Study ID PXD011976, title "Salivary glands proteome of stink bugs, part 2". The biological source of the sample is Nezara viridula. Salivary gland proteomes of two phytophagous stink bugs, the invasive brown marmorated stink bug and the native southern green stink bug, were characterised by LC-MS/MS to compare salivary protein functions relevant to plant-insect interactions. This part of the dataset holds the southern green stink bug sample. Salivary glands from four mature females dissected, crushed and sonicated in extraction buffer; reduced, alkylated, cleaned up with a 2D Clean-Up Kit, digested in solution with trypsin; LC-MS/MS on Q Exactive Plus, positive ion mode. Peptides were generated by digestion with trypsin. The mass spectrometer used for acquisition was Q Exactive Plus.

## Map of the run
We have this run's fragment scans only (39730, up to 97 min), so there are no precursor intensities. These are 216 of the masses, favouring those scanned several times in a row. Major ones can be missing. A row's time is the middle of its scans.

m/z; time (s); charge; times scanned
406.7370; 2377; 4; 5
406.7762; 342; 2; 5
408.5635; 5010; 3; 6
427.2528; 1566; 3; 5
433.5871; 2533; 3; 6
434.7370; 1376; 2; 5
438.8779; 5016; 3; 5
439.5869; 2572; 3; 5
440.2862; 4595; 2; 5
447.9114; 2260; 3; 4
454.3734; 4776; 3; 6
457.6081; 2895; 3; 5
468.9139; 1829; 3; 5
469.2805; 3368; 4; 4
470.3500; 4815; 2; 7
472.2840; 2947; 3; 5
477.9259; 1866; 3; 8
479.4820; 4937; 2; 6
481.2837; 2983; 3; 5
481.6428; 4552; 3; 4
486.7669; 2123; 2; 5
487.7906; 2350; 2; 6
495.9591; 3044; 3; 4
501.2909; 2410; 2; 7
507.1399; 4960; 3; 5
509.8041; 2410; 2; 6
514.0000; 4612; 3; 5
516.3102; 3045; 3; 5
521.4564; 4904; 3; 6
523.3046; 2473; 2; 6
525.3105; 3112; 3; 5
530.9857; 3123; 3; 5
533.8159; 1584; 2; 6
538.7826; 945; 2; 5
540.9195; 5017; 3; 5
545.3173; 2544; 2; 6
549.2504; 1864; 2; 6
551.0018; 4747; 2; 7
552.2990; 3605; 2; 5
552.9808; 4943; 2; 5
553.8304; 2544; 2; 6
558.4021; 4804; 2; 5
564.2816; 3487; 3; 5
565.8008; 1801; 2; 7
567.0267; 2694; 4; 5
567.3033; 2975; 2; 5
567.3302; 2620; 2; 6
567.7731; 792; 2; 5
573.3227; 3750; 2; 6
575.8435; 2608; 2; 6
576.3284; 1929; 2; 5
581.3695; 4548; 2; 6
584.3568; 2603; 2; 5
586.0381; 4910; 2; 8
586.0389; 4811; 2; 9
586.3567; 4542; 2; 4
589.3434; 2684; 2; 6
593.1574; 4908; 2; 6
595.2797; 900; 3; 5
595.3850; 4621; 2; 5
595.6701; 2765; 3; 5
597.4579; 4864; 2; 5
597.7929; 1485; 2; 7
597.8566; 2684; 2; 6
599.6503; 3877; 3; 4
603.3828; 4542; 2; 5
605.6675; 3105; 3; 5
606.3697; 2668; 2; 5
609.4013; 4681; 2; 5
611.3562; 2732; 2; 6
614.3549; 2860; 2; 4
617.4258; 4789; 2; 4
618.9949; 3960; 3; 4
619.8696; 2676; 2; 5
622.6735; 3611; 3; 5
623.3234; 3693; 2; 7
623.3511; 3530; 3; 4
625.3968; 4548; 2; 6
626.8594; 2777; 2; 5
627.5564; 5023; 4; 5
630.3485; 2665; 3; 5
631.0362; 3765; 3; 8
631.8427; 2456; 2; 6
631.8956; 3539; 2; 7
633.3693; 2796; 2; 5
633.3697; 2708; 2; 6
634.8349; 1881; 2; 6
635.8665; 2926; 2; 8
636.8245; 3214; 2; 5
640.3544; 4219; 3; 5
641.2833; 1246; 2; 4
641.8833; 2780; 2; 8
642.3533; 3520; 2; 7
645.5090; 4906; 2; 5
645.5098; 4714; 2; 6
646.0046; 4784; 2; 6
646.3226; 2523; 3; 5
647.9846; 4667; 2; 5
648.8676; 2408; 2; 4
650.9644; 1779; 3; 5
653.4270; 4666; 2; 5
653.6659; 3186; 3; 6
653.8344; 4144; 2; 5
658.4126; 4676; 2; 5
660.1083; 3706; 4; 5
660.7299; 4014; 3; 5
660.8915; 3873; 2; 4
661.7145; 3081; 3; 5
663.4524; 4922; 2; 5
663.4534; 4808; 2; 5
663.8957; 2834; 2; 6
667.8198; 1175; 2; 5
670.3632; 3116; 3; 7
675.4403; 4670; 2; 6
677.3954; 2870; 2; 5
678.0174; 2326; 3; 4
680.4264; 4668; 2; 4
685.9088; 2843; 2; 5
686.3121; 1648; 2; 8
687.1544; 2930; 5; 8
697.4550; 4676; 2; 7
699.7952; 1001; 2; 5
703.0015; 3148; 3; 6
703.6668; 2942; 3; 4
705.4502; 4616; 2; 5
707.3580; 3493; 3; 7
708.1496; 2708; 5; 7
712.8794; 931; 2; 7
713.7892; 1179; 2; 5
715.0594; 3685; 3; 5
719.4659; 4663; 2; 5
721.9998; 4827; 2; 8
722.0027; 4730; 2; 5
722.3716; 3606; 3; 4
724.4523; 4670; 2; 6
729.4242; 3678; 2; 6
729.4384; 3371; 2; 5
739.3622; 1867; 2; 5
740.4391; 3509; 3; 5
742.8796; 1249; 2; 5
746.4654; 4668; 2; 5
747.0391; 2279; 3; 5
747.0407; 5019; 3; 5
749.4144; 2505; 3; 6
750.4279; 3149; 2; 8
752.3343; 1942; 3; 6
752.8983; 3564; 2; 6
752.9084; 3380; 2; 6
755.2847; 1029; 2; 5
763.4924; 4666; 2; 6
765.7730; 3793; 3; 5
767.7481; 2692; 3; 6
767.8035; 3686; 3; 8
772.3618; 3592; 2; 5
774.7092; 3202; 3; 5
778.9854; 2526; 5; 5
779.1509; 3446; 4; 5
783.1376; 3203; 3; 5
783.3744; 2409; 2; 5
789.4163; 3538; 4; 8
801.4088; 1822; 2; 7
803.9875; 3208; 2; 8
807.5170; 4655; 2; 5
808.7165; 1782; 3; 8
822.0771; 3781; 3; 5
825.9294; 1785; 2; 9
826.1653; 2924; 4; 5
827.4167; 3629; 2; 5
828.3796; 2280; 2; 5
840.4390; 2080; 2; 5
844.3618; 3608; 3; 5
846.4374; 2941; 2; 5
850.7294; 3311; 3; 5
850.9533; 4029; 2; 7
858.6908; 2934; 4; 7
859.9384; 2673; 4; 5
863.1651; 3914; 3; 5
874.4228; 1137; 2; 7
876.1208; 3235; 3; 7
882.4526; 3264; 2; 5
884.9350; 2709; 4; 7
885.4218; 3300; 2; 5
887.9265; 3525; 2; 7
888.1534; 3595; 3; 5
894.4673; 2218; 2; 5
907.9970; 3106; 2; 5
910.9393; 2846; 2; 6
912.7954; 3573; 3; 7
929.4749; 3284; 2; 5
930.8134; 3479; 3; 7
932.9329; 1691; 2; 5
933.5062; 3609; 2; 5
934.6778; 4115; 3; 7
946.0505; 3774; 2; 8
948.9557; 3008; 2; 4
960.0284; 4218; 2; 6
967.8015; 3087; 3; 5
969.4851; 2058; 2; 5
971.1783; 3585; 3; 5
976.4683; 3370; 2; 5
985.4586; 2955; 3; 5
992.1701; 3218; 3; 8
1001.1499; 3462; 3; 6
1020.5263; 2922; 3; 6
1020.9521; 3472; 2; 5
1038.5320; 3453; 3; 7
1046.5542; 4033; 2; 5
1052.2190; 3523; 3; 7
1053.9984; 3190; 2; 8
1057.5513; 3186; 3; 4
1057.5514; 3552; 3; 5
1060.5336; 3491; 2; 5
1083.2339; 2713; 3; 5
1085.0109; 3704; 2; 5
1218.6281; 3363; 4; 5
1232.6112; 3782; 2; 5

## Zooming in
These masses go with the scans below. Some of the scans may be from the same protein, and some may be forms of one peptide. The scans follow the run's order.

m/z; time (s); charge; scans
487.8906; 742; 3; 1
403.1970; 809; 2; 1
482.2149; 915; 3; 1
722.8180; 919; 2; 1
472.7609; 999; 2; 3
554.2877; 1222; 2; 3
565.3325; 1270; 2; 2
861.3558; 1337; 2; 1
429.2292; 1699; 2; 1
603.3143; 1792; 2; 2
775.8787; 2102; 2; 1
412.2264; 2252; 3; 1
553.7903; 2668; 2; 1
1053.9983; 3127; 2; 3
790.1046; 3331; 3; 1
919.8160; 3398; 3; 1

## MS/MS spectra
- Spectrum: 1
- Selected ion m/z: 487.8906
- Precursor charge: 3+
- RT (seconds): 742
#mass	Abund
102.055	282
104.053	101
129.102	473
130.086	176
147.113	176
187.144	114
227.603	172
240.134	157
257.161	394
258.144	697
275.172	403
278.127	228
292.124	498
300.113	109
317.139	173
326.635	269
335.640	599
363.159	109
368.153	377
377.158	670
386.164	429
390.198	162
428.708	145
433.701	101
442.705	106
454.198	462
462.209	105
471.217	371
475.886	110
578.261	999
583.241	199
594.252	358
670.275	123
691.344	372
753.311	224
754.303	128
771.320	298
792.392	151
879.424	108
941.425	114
Sequences that fit:
* C(+57.02)RHESTLGMDQK (99%)
Labelled peaks: 147.113 y1, 275.172 y2, 390.198 y3, 578.261 y5, 691.344 y6, 792.392 y7, 879.424 y8, 317.139 b2, 454.198 b3, 227.603 b3^2, 583.241 b4, 292.124 b4^2, 670.275 b5, 335.640 b5^2, 771.320 b6, 386.164 b6^2, 442.705 b7^2, 941.425 b8, 471.217 b8^2, 594.252 b10^2, 129.102 y1-H2O, 130.086 y1-NH3, 257.161 y2-H2O, 258.144 y2-NH3, 300.113 b2-NH3, 326.635 b5-H2O^2, 753.311 b6-H2O, 377.158 b6-H2O^2, 433.701 b7-H2O^2, 462.209 b8-H2O^2, 102.055 imm. E, 104.053 imm. M

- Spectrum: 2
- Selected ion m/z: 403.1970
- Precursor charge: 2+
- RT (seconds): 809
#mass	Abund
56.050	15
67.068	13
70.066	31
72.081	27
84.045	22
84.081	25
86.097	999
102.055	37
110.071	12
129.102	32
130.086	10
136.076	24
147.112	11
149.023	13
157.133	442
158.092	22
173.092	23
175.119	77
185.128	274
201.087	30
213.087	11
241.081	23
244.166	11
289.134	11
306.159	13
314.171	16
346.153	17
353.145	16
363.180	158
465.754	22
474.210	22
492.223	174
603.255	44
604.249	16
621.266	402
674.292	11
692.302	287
Sequences that fit:
* LAEEGMR (99%)
Labelled peaks: 175.119 y1, 306.159 y2, 363.180 y3, 492.223 y4, 621.266 y5, 692.302 y6, 185.128 b2, 314.171 b3, 158.092 y1-NH3, 289.134 y2-NH3, 346.153 y3-NH3, 474.210 y4-H2O, 603.255 y5-H2O, 674.292 y6-H2O, 157.133 a2, 173.092 int(AE-CO), 201.087 int(AE), 84.045 imm. E-H2O, 86.097 imm. L/I, 102.055 imm. E

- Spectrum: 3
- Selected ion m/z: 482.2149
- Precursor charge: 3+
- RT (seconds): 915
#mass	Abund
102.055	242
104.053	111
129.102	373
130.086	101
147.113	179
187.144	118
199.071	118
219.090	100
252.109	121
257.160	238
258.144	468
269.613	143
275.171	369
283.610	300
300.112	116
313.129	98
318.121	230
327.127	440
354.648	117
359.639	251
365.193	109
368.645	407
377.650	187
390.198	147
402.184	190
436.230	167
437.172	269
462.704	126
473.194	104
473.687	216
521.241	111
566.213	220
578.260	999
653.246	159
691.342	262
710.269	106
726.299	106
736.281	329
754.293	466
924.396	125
Against scan 1, the neutral mass is about 17.03 Da lighter. Shared peaks include scan 1's y1, y2, y3, y5 and y6. Shifted by that mass, divided by the ion's charge: scan 1's b2 to 300.112, b3 to 437.172, b3^2 to 219.090, b4 to 566.213, b4^2 to 283.610.
Sequences that fit:
* C(+39.99)RHESTLGMDQK (75%)
Labelled peaks: 147.113 y1, 275.171 y2, 390.198 y3, 521.241 y4, 578.260 y5, 691.342 y6, 300.112 b2, 437.172 b3, 219.090 b3^2, 566.213 b4, 283.610 b4^2, 653.246 b5, 327.127 b5^2, 754.293 b6, 377.650 b6^2, 924.396 b8, 462.704 b8^2, 129.102 y1-H2O, 130.086 y1-NH3, 257.160 y2-H2O, 258.144 y2-NH3, 318.121 b5-H2O^2, 736.281 b6-H2O, 368.645 b6-H2O^2, 726.299 a6, 102.055 imm. E, 104.053 imm. M

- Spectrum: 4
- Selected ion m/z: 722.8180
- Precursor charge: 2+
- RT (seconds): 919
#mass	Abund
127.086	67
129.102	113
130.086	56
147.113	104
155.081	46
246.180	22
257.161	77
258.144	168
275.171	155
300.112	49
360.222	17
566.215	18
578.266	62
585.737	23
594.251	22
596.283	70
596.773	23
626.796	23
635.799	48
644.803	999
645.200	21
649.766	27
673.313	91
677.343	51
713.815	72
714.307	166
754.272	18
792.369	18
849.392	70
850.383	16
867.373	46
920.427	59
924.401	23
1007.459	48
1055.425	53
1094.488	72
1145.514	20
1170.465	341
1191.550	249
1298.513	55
Against scan 1, the neutral mass is about 17.03 Da lighter. Recurring here: that scan's y1, y2 and y5. Shifted by that mass, divided by the ion's charge: scan 1's b2 to 300.112, b4 to 566.215, b8 to 924.401, b10^2 to 585.737.
Sequences that fit:
* C(+39.99)RHESTLGMDQK (75%)
Labelled peaks: 147.113 y1, 275.171 y2, 578.266 y5, 1145.514 y10, 300.112 b2, 566.215 b4, 867.373 b7, 924.401 b8, 1055.425 b9, 1170.465 b10, 585.737 b10^2, 1298.513 b11, 649.766 b11^2, 129.102 y1-H2O, 130.086 y1-NH3, 257.161 y2-H2O, 258.144 y2-NH3, 713.815 precursor-H2O^2, 714.307 precursor-NH3^2

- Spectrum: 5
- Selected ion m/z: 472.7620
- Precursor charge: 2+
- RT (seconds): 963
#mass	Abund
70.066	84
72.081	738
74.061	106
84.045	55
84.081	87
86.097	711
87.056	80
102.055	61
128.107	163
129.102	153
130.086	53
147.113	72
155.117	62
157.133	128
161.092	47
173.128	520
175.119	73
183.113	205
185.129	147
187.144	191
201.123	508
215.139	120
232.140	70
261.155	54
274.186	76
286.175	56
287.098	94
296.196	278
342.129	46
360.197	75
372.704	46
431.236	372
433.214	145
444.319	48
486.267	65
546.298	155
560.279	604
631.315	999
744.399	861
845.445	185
Sequences that fit:
* VTLAEAQGR (99%)
Labelled peaks: 175.119 y1, 232.140 y2, 360.197 y3, 431.236 y4, 560.279 y5, 631.315 y6, 744.399 y7, 372.704 y7^2, 845.445 y8, 201.123 b2, 183.113 b2-H2O, 296.196 b3-H2O, 173.128 a2, 157.133 int(LA-CO), 185.129 int(LA), 187.144 int(TL-CO), 215.139 int(TL), 286.175 int(TLA), 72.081 imm. V, 74.061 imm. T, 84.045 imm. E-H2O, 86.097 imm. L/I, 102.055 imm. E

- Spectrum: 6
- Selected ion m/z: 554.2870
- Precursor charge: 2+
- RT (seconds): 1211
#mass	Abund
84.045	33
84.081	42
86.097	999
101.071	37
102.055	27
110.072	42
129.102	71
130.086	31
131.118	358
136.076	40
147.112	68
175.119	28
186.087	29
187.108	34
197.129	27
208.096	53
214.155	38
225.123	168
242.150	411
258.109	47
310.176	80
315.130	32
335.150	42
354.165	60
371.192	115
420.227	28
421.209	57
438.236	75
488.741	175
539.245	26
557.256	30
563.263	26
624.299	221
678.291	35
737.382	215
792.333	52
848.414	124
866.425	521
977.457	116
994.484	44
Sequences that fit:
* LQELADQYK (99%)
Labelled peaks: 147.112 y1, 310.176 y2, 438.236 y3, 624.299 y5, 737.382 y6, 866.425 y7, 994.484 y8, 242.150 b2, 371.192 b3, 129.102 y1-H2O, 130.086 y1-NH3, 420.227 y3-H2O, 421.209 y3-NH3, 848.414 y7-H2O, 977.457 y8-NH3, 488.741 y8-H2O^2, 225.123 b2-NH3, 354.165 b3-NH3, 214.155 a2, 258.109 int(QE), 315.130 int(ADQ), 84.045 imm. E-H2O, 84.081 imm. K-NH3, 86.097 imm. L/I, 101.071 imm. Q, 102.055 imm. E, 136.076 imm. Y

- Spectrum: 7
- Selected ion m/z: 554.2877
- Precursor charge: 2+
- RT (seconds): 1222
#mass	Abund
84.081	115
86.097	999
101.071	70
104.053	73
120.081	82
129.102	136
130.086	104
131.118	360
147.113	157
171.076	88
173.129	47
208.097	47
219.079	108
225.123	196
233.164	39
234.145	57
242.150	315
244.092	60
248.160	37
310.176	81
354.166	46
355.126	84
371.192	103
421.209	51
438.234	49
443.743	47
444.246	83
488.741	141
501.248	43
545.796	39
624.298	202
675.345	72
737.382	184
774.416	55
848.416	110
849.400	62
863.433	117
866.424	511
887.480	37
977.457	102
The same precursor as scan 6 and at about the same time. Shared peaks include scan 6's b2, b3, y1, y2, y3, y5, y6 and y7.
Sequences that fit:
* LQELADQYK (99%)
Labelled peaks: 147.113 y1, 310.176 y2, 438.234 y3, 624.298 y5, 737.382 y6, 866.424 y7, 242.150 b2, 371.192 b3, 129.102 y1-H2O, 130.086 y1-NH3, 421.209 y3-NH3, 848.416 y7-H2O, 849.400 y7-NH3, 977.457 y8-NH3, 488.741 y8-H2O^2, 225.123 b2-NH3, 354.166 b3-NH3, 244.092 int(DQ), 84.081 imm. K-NH3, 86.097 imm. L/I, 101.071 imm. Q

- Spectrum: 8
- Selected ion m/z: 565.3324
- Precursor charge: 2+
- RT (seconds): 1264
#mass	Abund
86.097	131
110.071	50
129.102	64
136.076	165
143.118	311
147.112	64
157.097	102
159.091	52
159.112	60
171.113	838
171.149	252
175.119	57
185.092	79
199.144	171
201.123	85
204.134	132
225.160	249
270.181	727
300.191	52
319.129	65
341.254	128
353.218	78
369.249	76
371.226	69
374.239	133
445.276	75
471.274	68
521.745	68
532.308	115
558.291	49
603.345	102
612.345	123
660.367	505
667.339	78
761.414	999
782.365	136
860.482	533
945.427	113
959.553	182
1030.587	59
Sequences that fit:
* VAVVTGASAGIGK (99%)
Labelled peaks: 147.112 y1, 204.134 y2, 374.239 y4, 445.276 y5, 532.308 y6, 603.345 y7, 660.367 y8, 761.414 y9, 860.482 y10, 959.553 y11, 1030.587 y12, 171.113 b2, 270.181 b3, 369.249 b4, 129.102 y1-H2O, 300.191 y3-NH3, 471.274 y11-H2O^2, 143.118 a2, 341.254 a4, 171.149 int(VV-CO), 199.144 int(VV), 201.123 int(VT), 371.226 int(AVVT), 86.097 imm. L/I

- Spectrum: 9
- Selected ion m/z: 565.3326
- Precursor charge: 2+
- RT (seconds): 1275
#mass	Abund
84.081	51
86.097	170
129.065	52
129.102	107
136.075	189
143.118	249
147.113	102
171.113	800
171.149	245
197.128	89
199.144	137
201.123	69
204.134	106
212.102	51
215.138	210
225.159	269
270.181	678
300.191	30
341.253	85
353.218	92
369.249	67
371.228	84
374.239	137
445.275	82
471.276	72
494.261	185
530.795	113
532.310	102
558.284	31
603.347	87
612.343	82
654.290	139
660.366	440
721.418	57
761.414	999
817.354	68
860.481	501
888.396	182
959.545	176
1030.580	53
The same precursor as scan 8 and at about the same time. Shared peaks include that scan's y5, y6, y7, y8, y9, y10, y11 and y12.
Sequences that fit:
* VAVVTGASAGIGK (99%)
Labelled peaks: 147.113 y1, 204.134 y2, 374.239 y4, 445.275 y5, 532.310 y6, 603.347 y7, 660.366 y8, 761.414 y9, 860.481 y10, 959.545 y11, 1030.580 y12, 171.113 b2, 270.181 b3, 369.249 b4, 129.102 y1-H2O, 300.191 y3-NH3, 471.276 y11-H2O^2, 143.118 a2, 341.253 a4, 129.065 int(GA), 171.149 int(VV-CO), 199.144 int(VV), 201.123 int(VT), 371.228 int(AVVT), 84.081 imm. K-NH3, 86.097 imm. L/I

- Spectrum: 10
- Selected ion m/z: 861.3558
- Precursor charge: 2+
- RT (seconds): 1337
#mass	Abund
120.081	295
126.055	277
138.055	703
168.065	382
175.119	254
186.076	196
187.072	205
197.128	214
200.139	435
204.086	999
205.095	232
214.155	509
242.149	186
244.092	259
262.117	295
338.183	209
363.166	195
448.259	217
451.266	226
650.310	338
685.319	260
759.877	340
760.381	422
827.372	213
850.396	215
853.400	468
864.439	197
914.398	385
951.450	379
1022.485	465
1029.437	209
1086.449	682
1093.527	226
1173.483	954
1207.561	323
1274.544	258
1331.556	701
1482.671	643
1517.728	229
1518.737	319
Sequences that fit: unassigned

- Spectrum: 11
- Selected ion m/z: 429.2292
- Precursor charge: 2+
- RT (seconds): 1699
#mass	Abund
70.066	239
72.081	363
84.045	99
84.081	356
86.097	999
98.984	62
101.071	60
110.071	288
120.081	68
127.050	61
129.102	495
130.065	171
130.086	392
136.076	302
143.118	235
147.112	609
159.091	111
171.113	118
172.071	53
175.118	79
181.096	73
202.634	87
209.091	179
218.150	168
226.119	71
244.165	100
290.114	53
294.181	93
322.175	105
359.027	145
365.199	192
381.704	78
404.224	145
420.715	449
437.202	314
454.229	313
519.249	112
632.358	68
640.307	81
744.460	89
Sequences that fit:
* QEVPWAK (40%)
Labelled peaks: 147.112 y1, 218.150 y2, 404.224 y3, 365.199 y6^2, 454.229 b4, 640.307 b5, 129.102 y1-H2O, 130.086 y1-NH3, 437.202 b4-NH3, 101.071 a1, 420.715 precursor-NH3^2, 70.066 imm. P, 72.081 imm. V, 84.045 imm. E-H2O, 84.081 imm. K-NH3, 159.091 imm. W

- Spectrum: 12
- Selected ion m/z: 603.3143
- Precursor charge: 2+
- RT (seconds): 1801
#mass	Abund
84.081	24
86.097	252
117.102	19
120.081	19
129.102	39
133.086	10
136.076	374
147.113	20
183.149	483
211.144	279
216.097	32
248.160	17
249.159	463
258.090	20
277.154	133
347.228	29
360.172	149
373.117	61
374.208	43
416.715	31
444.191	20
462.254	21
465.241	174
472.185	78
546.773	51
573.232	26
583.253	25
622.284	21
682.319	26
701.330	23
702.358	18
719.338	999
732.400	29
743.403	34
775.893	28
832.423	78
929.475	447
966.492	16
Sequences that fit:
* IYPLPC(+57.02)DVTK (99%)
Labelled peaks: 147.113 y1, 248.160 y2, 347.228 y3, 462.254 y4, 622.284 y5, 719.338 y6, 360.172 y6^2, 832.423 y7, 416.715 y7^2, 929.475 y8, 465.241 y8^2, 546.773 y9^2, 277.154 b2, 374.208 b3, 129.102 y1-H2O, 701.330 y6-H2O, 249.159 a2, 183.149 int(PL-CO), 211.144 int(PL), 258.090 int(PC(+57.02)), 373.117 int(PC(+57.02)D), 472.185 int(PC(+57.02)DV), 573.232 int(PC(+57.02)DVT), 583.253 int(PLPC(+57.02)D), 682.319 int(PLPC(+57.02)DV), 84.081 imm. K-NH3, 86.097 imm. L/I, 136.076 imm. Y

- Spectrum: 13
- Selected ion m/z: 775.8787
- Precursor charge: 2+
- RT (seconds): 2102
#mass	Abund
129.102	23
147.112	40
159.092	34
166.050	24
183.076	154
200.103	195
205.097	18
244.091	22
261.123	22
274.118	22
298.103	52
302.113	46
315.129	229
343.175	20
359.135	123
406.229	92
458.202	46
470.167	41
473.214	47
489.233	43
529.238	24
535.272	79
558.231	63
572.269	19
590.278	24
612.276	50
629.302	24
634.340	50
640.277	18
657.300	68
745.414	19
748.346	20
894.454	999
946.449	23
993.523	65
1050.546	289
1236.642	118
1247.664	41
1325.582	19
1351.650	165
Sequences that fit:
* AQDWGVPYVETSAK (99%)
Labelled peaks: 147.112 y1, 406.229 y4, 535.272 y5, 634.340 y6, 894.454 y8, 993.523 y9, 1050.546 y10, 1351.650 y12, 200.103 b2, 315.129 b3, 558.231 b5, 657.300 b6, 129.102 y1-H2O, 183.076 b2-NH3, 298.103 b3-NH3, 640.277 b6-NH3, 629.302 a6, 244.091 int(QD), 261.123 int(PY), 274.118 int(DW-CO), 302.113 int(DW), 343.175 int(WGV), 359.135 int(DWG), 458.202 int(DWGV), 489.233 int(PYVE), 590.278 int(PYVET), 159.092 imm. W

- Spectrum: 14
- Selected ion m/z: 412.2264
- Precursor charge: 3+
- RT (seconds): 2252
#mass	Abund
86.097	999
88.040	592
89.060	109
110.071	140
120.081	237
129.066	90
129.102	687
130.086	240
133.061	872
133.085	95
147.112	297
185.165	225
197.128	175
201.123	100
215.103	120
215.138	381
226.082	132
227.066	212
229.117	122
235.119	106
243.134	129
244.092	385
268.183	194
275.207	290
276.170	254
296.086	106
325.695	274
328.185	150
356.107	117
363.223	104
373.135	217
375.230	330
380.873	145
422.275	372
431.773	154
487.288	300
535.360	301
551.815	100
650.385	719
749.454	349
Sequences that fit:
* DQELVDLFKK (99%)
Labelled peaks: 147.112 y1, 275.207 y2, 422.275 y3, 535.360 y4, 268.183 y4^2, 650.385 y5, 325.695 y5^2, 749.454 y6, 375.230 y6^2, 431.773 y7^2, 244.092 b2, 373.135 b3, 129.102 y1-H2O, 130.086 y1-NH3, 487.288 y8-H2O^2, 551.815 y9-NH3^2, 226.082 b2-H2O, 227.066 b2-NH3, 356.107 b3-NH3, 88.040 a1, 201.123 int(DL-CO), 215.103 int(VD), 215.138 int(EL-CO), 229.117 int(DL), 243.134 int(EL), 276.170 int(FK), 328.185 int(LVD), 86.097 imm. L/I, 120.081 imm. F

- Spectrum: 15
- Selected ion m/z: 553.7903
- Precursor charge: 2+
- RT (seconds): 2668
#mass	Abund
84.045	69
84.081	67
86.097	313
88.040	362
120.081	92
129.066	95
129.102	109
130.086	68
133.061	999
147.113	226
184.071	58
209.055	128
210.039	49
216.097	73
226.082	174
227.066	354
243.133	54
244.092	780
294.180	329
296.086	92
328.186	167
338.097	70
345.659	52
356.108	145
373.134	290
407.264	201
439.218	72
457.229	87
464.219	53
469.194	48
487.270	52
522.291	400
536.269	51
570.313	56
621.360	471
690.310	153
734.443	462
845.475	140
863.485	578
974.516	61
Relative to scan 14, this peptide measures about 128.09 Da lighter. Recurring here: scan 14's b2, b3 and y1. Moved by the same mass: that scan's y3 to 294.180 (y2 here), y4 to 407.264 (y3 here), y5 to 522.291 (y4 here), y6 to 621.360 (y5 here).
Sequences that fit:
* DQELVDLFK (99%)
Labelled peaks: 147.113 y1, 294.180 y2, 407.264 y3, 522.291 y4, 621.360 y5, 734.443 y6, 863.485 y7, 244.092 b2, 373.134 b3, 129.102 y1-H2O, 130.086 y1-NH3, 845.475 y7-H2O, 974.516 y8-NH3, 487.270 y8-H2O^2, 226.082 b2-H2O, 227.066 b2-NH3, 356.108 b3-NH3, 469.194 b4-NH3, 88.040 a1, 216.097 a2, 243.133 int(EL), 328.186 int(LVD), 457.229 int(ELVD), 84.045 imm. E-H2O, 84.081 imm. K-NH3, 86.097 imm. L/I, 120.081 imm. F

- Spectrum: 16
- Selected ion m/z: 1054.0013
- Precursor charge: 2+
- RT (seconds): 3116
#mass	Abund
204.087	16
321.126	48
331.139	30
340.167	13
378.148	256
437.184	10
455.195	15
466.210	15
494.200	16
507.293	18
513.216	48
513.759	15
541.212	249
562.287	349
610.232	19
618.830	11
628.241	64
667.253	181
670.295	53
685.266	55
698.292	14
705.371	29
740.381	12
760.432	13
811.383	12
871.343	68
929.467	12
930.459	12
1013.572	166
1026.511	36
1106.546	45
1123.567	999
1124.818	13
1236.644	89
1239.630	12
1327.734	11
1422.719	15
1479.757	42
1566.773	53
Sequences that fit: not identified

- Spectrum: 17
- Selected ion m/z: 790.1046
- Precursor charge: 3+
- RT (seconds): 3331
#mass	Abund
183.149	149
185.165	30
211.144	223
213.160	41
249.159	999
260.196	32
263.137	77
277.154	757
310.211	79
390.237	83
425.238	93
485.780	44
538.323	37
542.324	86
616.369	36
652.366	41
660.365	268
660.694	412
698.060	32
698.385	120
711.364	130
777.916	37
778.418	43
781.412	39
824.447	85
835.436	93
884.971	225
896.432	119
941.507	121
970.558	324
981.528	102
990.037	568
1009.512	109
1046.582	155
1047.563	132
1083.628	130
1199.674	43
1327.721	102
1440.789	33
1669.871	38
Sequences that fit:
* YILPLVDNLEDLPEKENLIK (99%)
Labelled peaks: 260.196 y2, 616.369 y5, 970.558 y8, 485.780 y8^2, 1083.628 y9, 542.324 y9^2, 1327.721 y11, 1440.789 y12, 777.916 y13^2, 1669.871 y14, 835.436 y14^2, 884.971 y15^2, 990.037 y17^2, 660.365 y17^3, 1046.582 y18^2, 698.060 y18^3, 277.154 b2, 390.237 b3, 941.507 b16^2, 981.528 y17-NH3^2, 249.159 a2, 183.149 int(LP-CO), 185.165 int(LV-CO), 211.144 int(LP), 213.160 int(LV), 310.211 int(PLV), 425.238 int(PLVD), 652.366 int(PLVDNL), 711.364 int(PEKENL), 660.694 y17^3 13C, 778.418 y13^2 13C

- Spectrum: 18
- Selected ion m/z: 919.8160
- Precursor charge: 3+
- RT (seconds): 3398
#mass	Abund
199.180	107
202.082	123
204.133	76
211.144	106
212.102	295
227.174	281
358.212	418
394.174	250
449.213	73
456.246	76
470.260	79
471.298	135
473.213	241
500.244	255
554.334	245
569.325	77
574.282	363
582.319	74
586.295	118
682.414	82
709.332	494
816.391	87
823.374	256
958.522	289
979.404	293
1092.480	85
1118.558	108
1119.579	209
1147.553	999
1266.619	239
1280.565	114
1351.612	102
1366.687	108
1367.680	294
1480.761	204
Sequences that fit:
* IIVN(+0.98)GAILTEPNFNLPNINPAFSC(+57.02)K (90%)
Labelled peaks: 394.174 y3, 709.332 y6, 823.374 y7, 1147.553 y10, 574.282 y10^2, 227.174 b2, 569.325 b6, 682.414 b7, 1480.761 b14-NH3, 199.180 a2, 211.144 int(LP), 212.102 int(PN), 473.213 int(PNFN), 586.295 int(PNFNL)

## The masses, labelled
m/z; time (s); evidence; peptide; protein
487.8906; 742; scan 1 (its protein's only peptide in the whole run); C(+57.02)RHESTLGMDQK; 60S ribosomal protein L29 (A0A9P0H8W2) (rests on one peptide)
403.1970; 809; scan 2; LAEEGMR; Uncharacterized protein (A0A9P0HRJ7)
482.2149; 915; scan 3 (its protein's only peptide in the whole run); C(+39.99)RHESTLGMDQK (uncertain); 60S ribosomal protein L29 (A0A9P0H8W2), if the peptide is right (rests on one peptide)
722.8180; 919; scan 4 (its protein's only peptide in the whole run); C(+39.99)RHESTLGMDQK (uncertain); 60S ribosomal protein L29 (A0A9P0H8W2), if the peptide is right (rests on one peptide)
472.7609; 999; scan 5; VTLAEAQGR; small monomeric GTPase (A0A9P0H6Q2)
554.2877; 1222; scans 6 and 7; LQELADQYK; Uncharacterized protein (A0A9P0HRJ7)
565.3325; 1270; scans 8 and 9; VAVVTGASAGIGK; Uncharacterized protein (A0A9P0HRJ7)
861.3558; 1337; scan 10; unknown; -
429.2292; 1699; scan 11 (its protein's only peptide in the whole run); QEVPWAK (only a guess); Uncharacterized protein (A0A9P0H1Q0), if the peptide is right (rests on one peptide)
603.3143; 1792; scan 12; IYPLPC(+57.02)DVTK; Uncharacterized protein (A0A9P0HRJ7)
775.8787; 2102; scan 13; AQDWGVPYVETSAK; small monomeric GTPase (A0A9P0H6Q2)
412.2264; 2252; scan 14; DQELVDLFKK; Uncharacterized protein (A0A9P0HRJ7)
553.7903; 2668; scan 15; DQELVDLFK; Uncharacterized protein (A0A9P0HRJ7)
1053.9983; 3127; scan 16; unknown; -
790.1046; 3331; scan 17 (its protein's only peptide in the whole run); YILPLVDNLEDLPEKENLIK; Uncharacterized protein (A0A9P0MWA2) (rests on one peptide)
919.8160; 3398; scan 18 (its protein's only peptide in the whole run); IIVN(+0.98)GAILTEPNFNLPNINPAFSC(+57.02)K; Uncharacterized protein (A0A9P0MWA2) (rests on one peptide)

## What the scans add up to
- Scans 2, 6, 7, 8, 9, 12, 14 and 15: 6 peptides of Uncharacterized protein (NEZAVI_LOCUS14718, A0A9P0HRJ7). These scans cover residues 8-20, 26-32, 43-51 and 54-73 of its 122 residues.
- Scans 5 and 13: 2 peptides of small monomeric GTPase (NEZAVI_LOCUS6459, A0A9P0H6Q2). These scans cover residues 134-156 of its 201 residues.
- Scans 17 and 18: 2 peptides of Uncharacterized protein (NEZAVI_LOCUS14034, A0A9P0MWA2). These scans cover residues 300-319 and 333-357 of its 465 residues.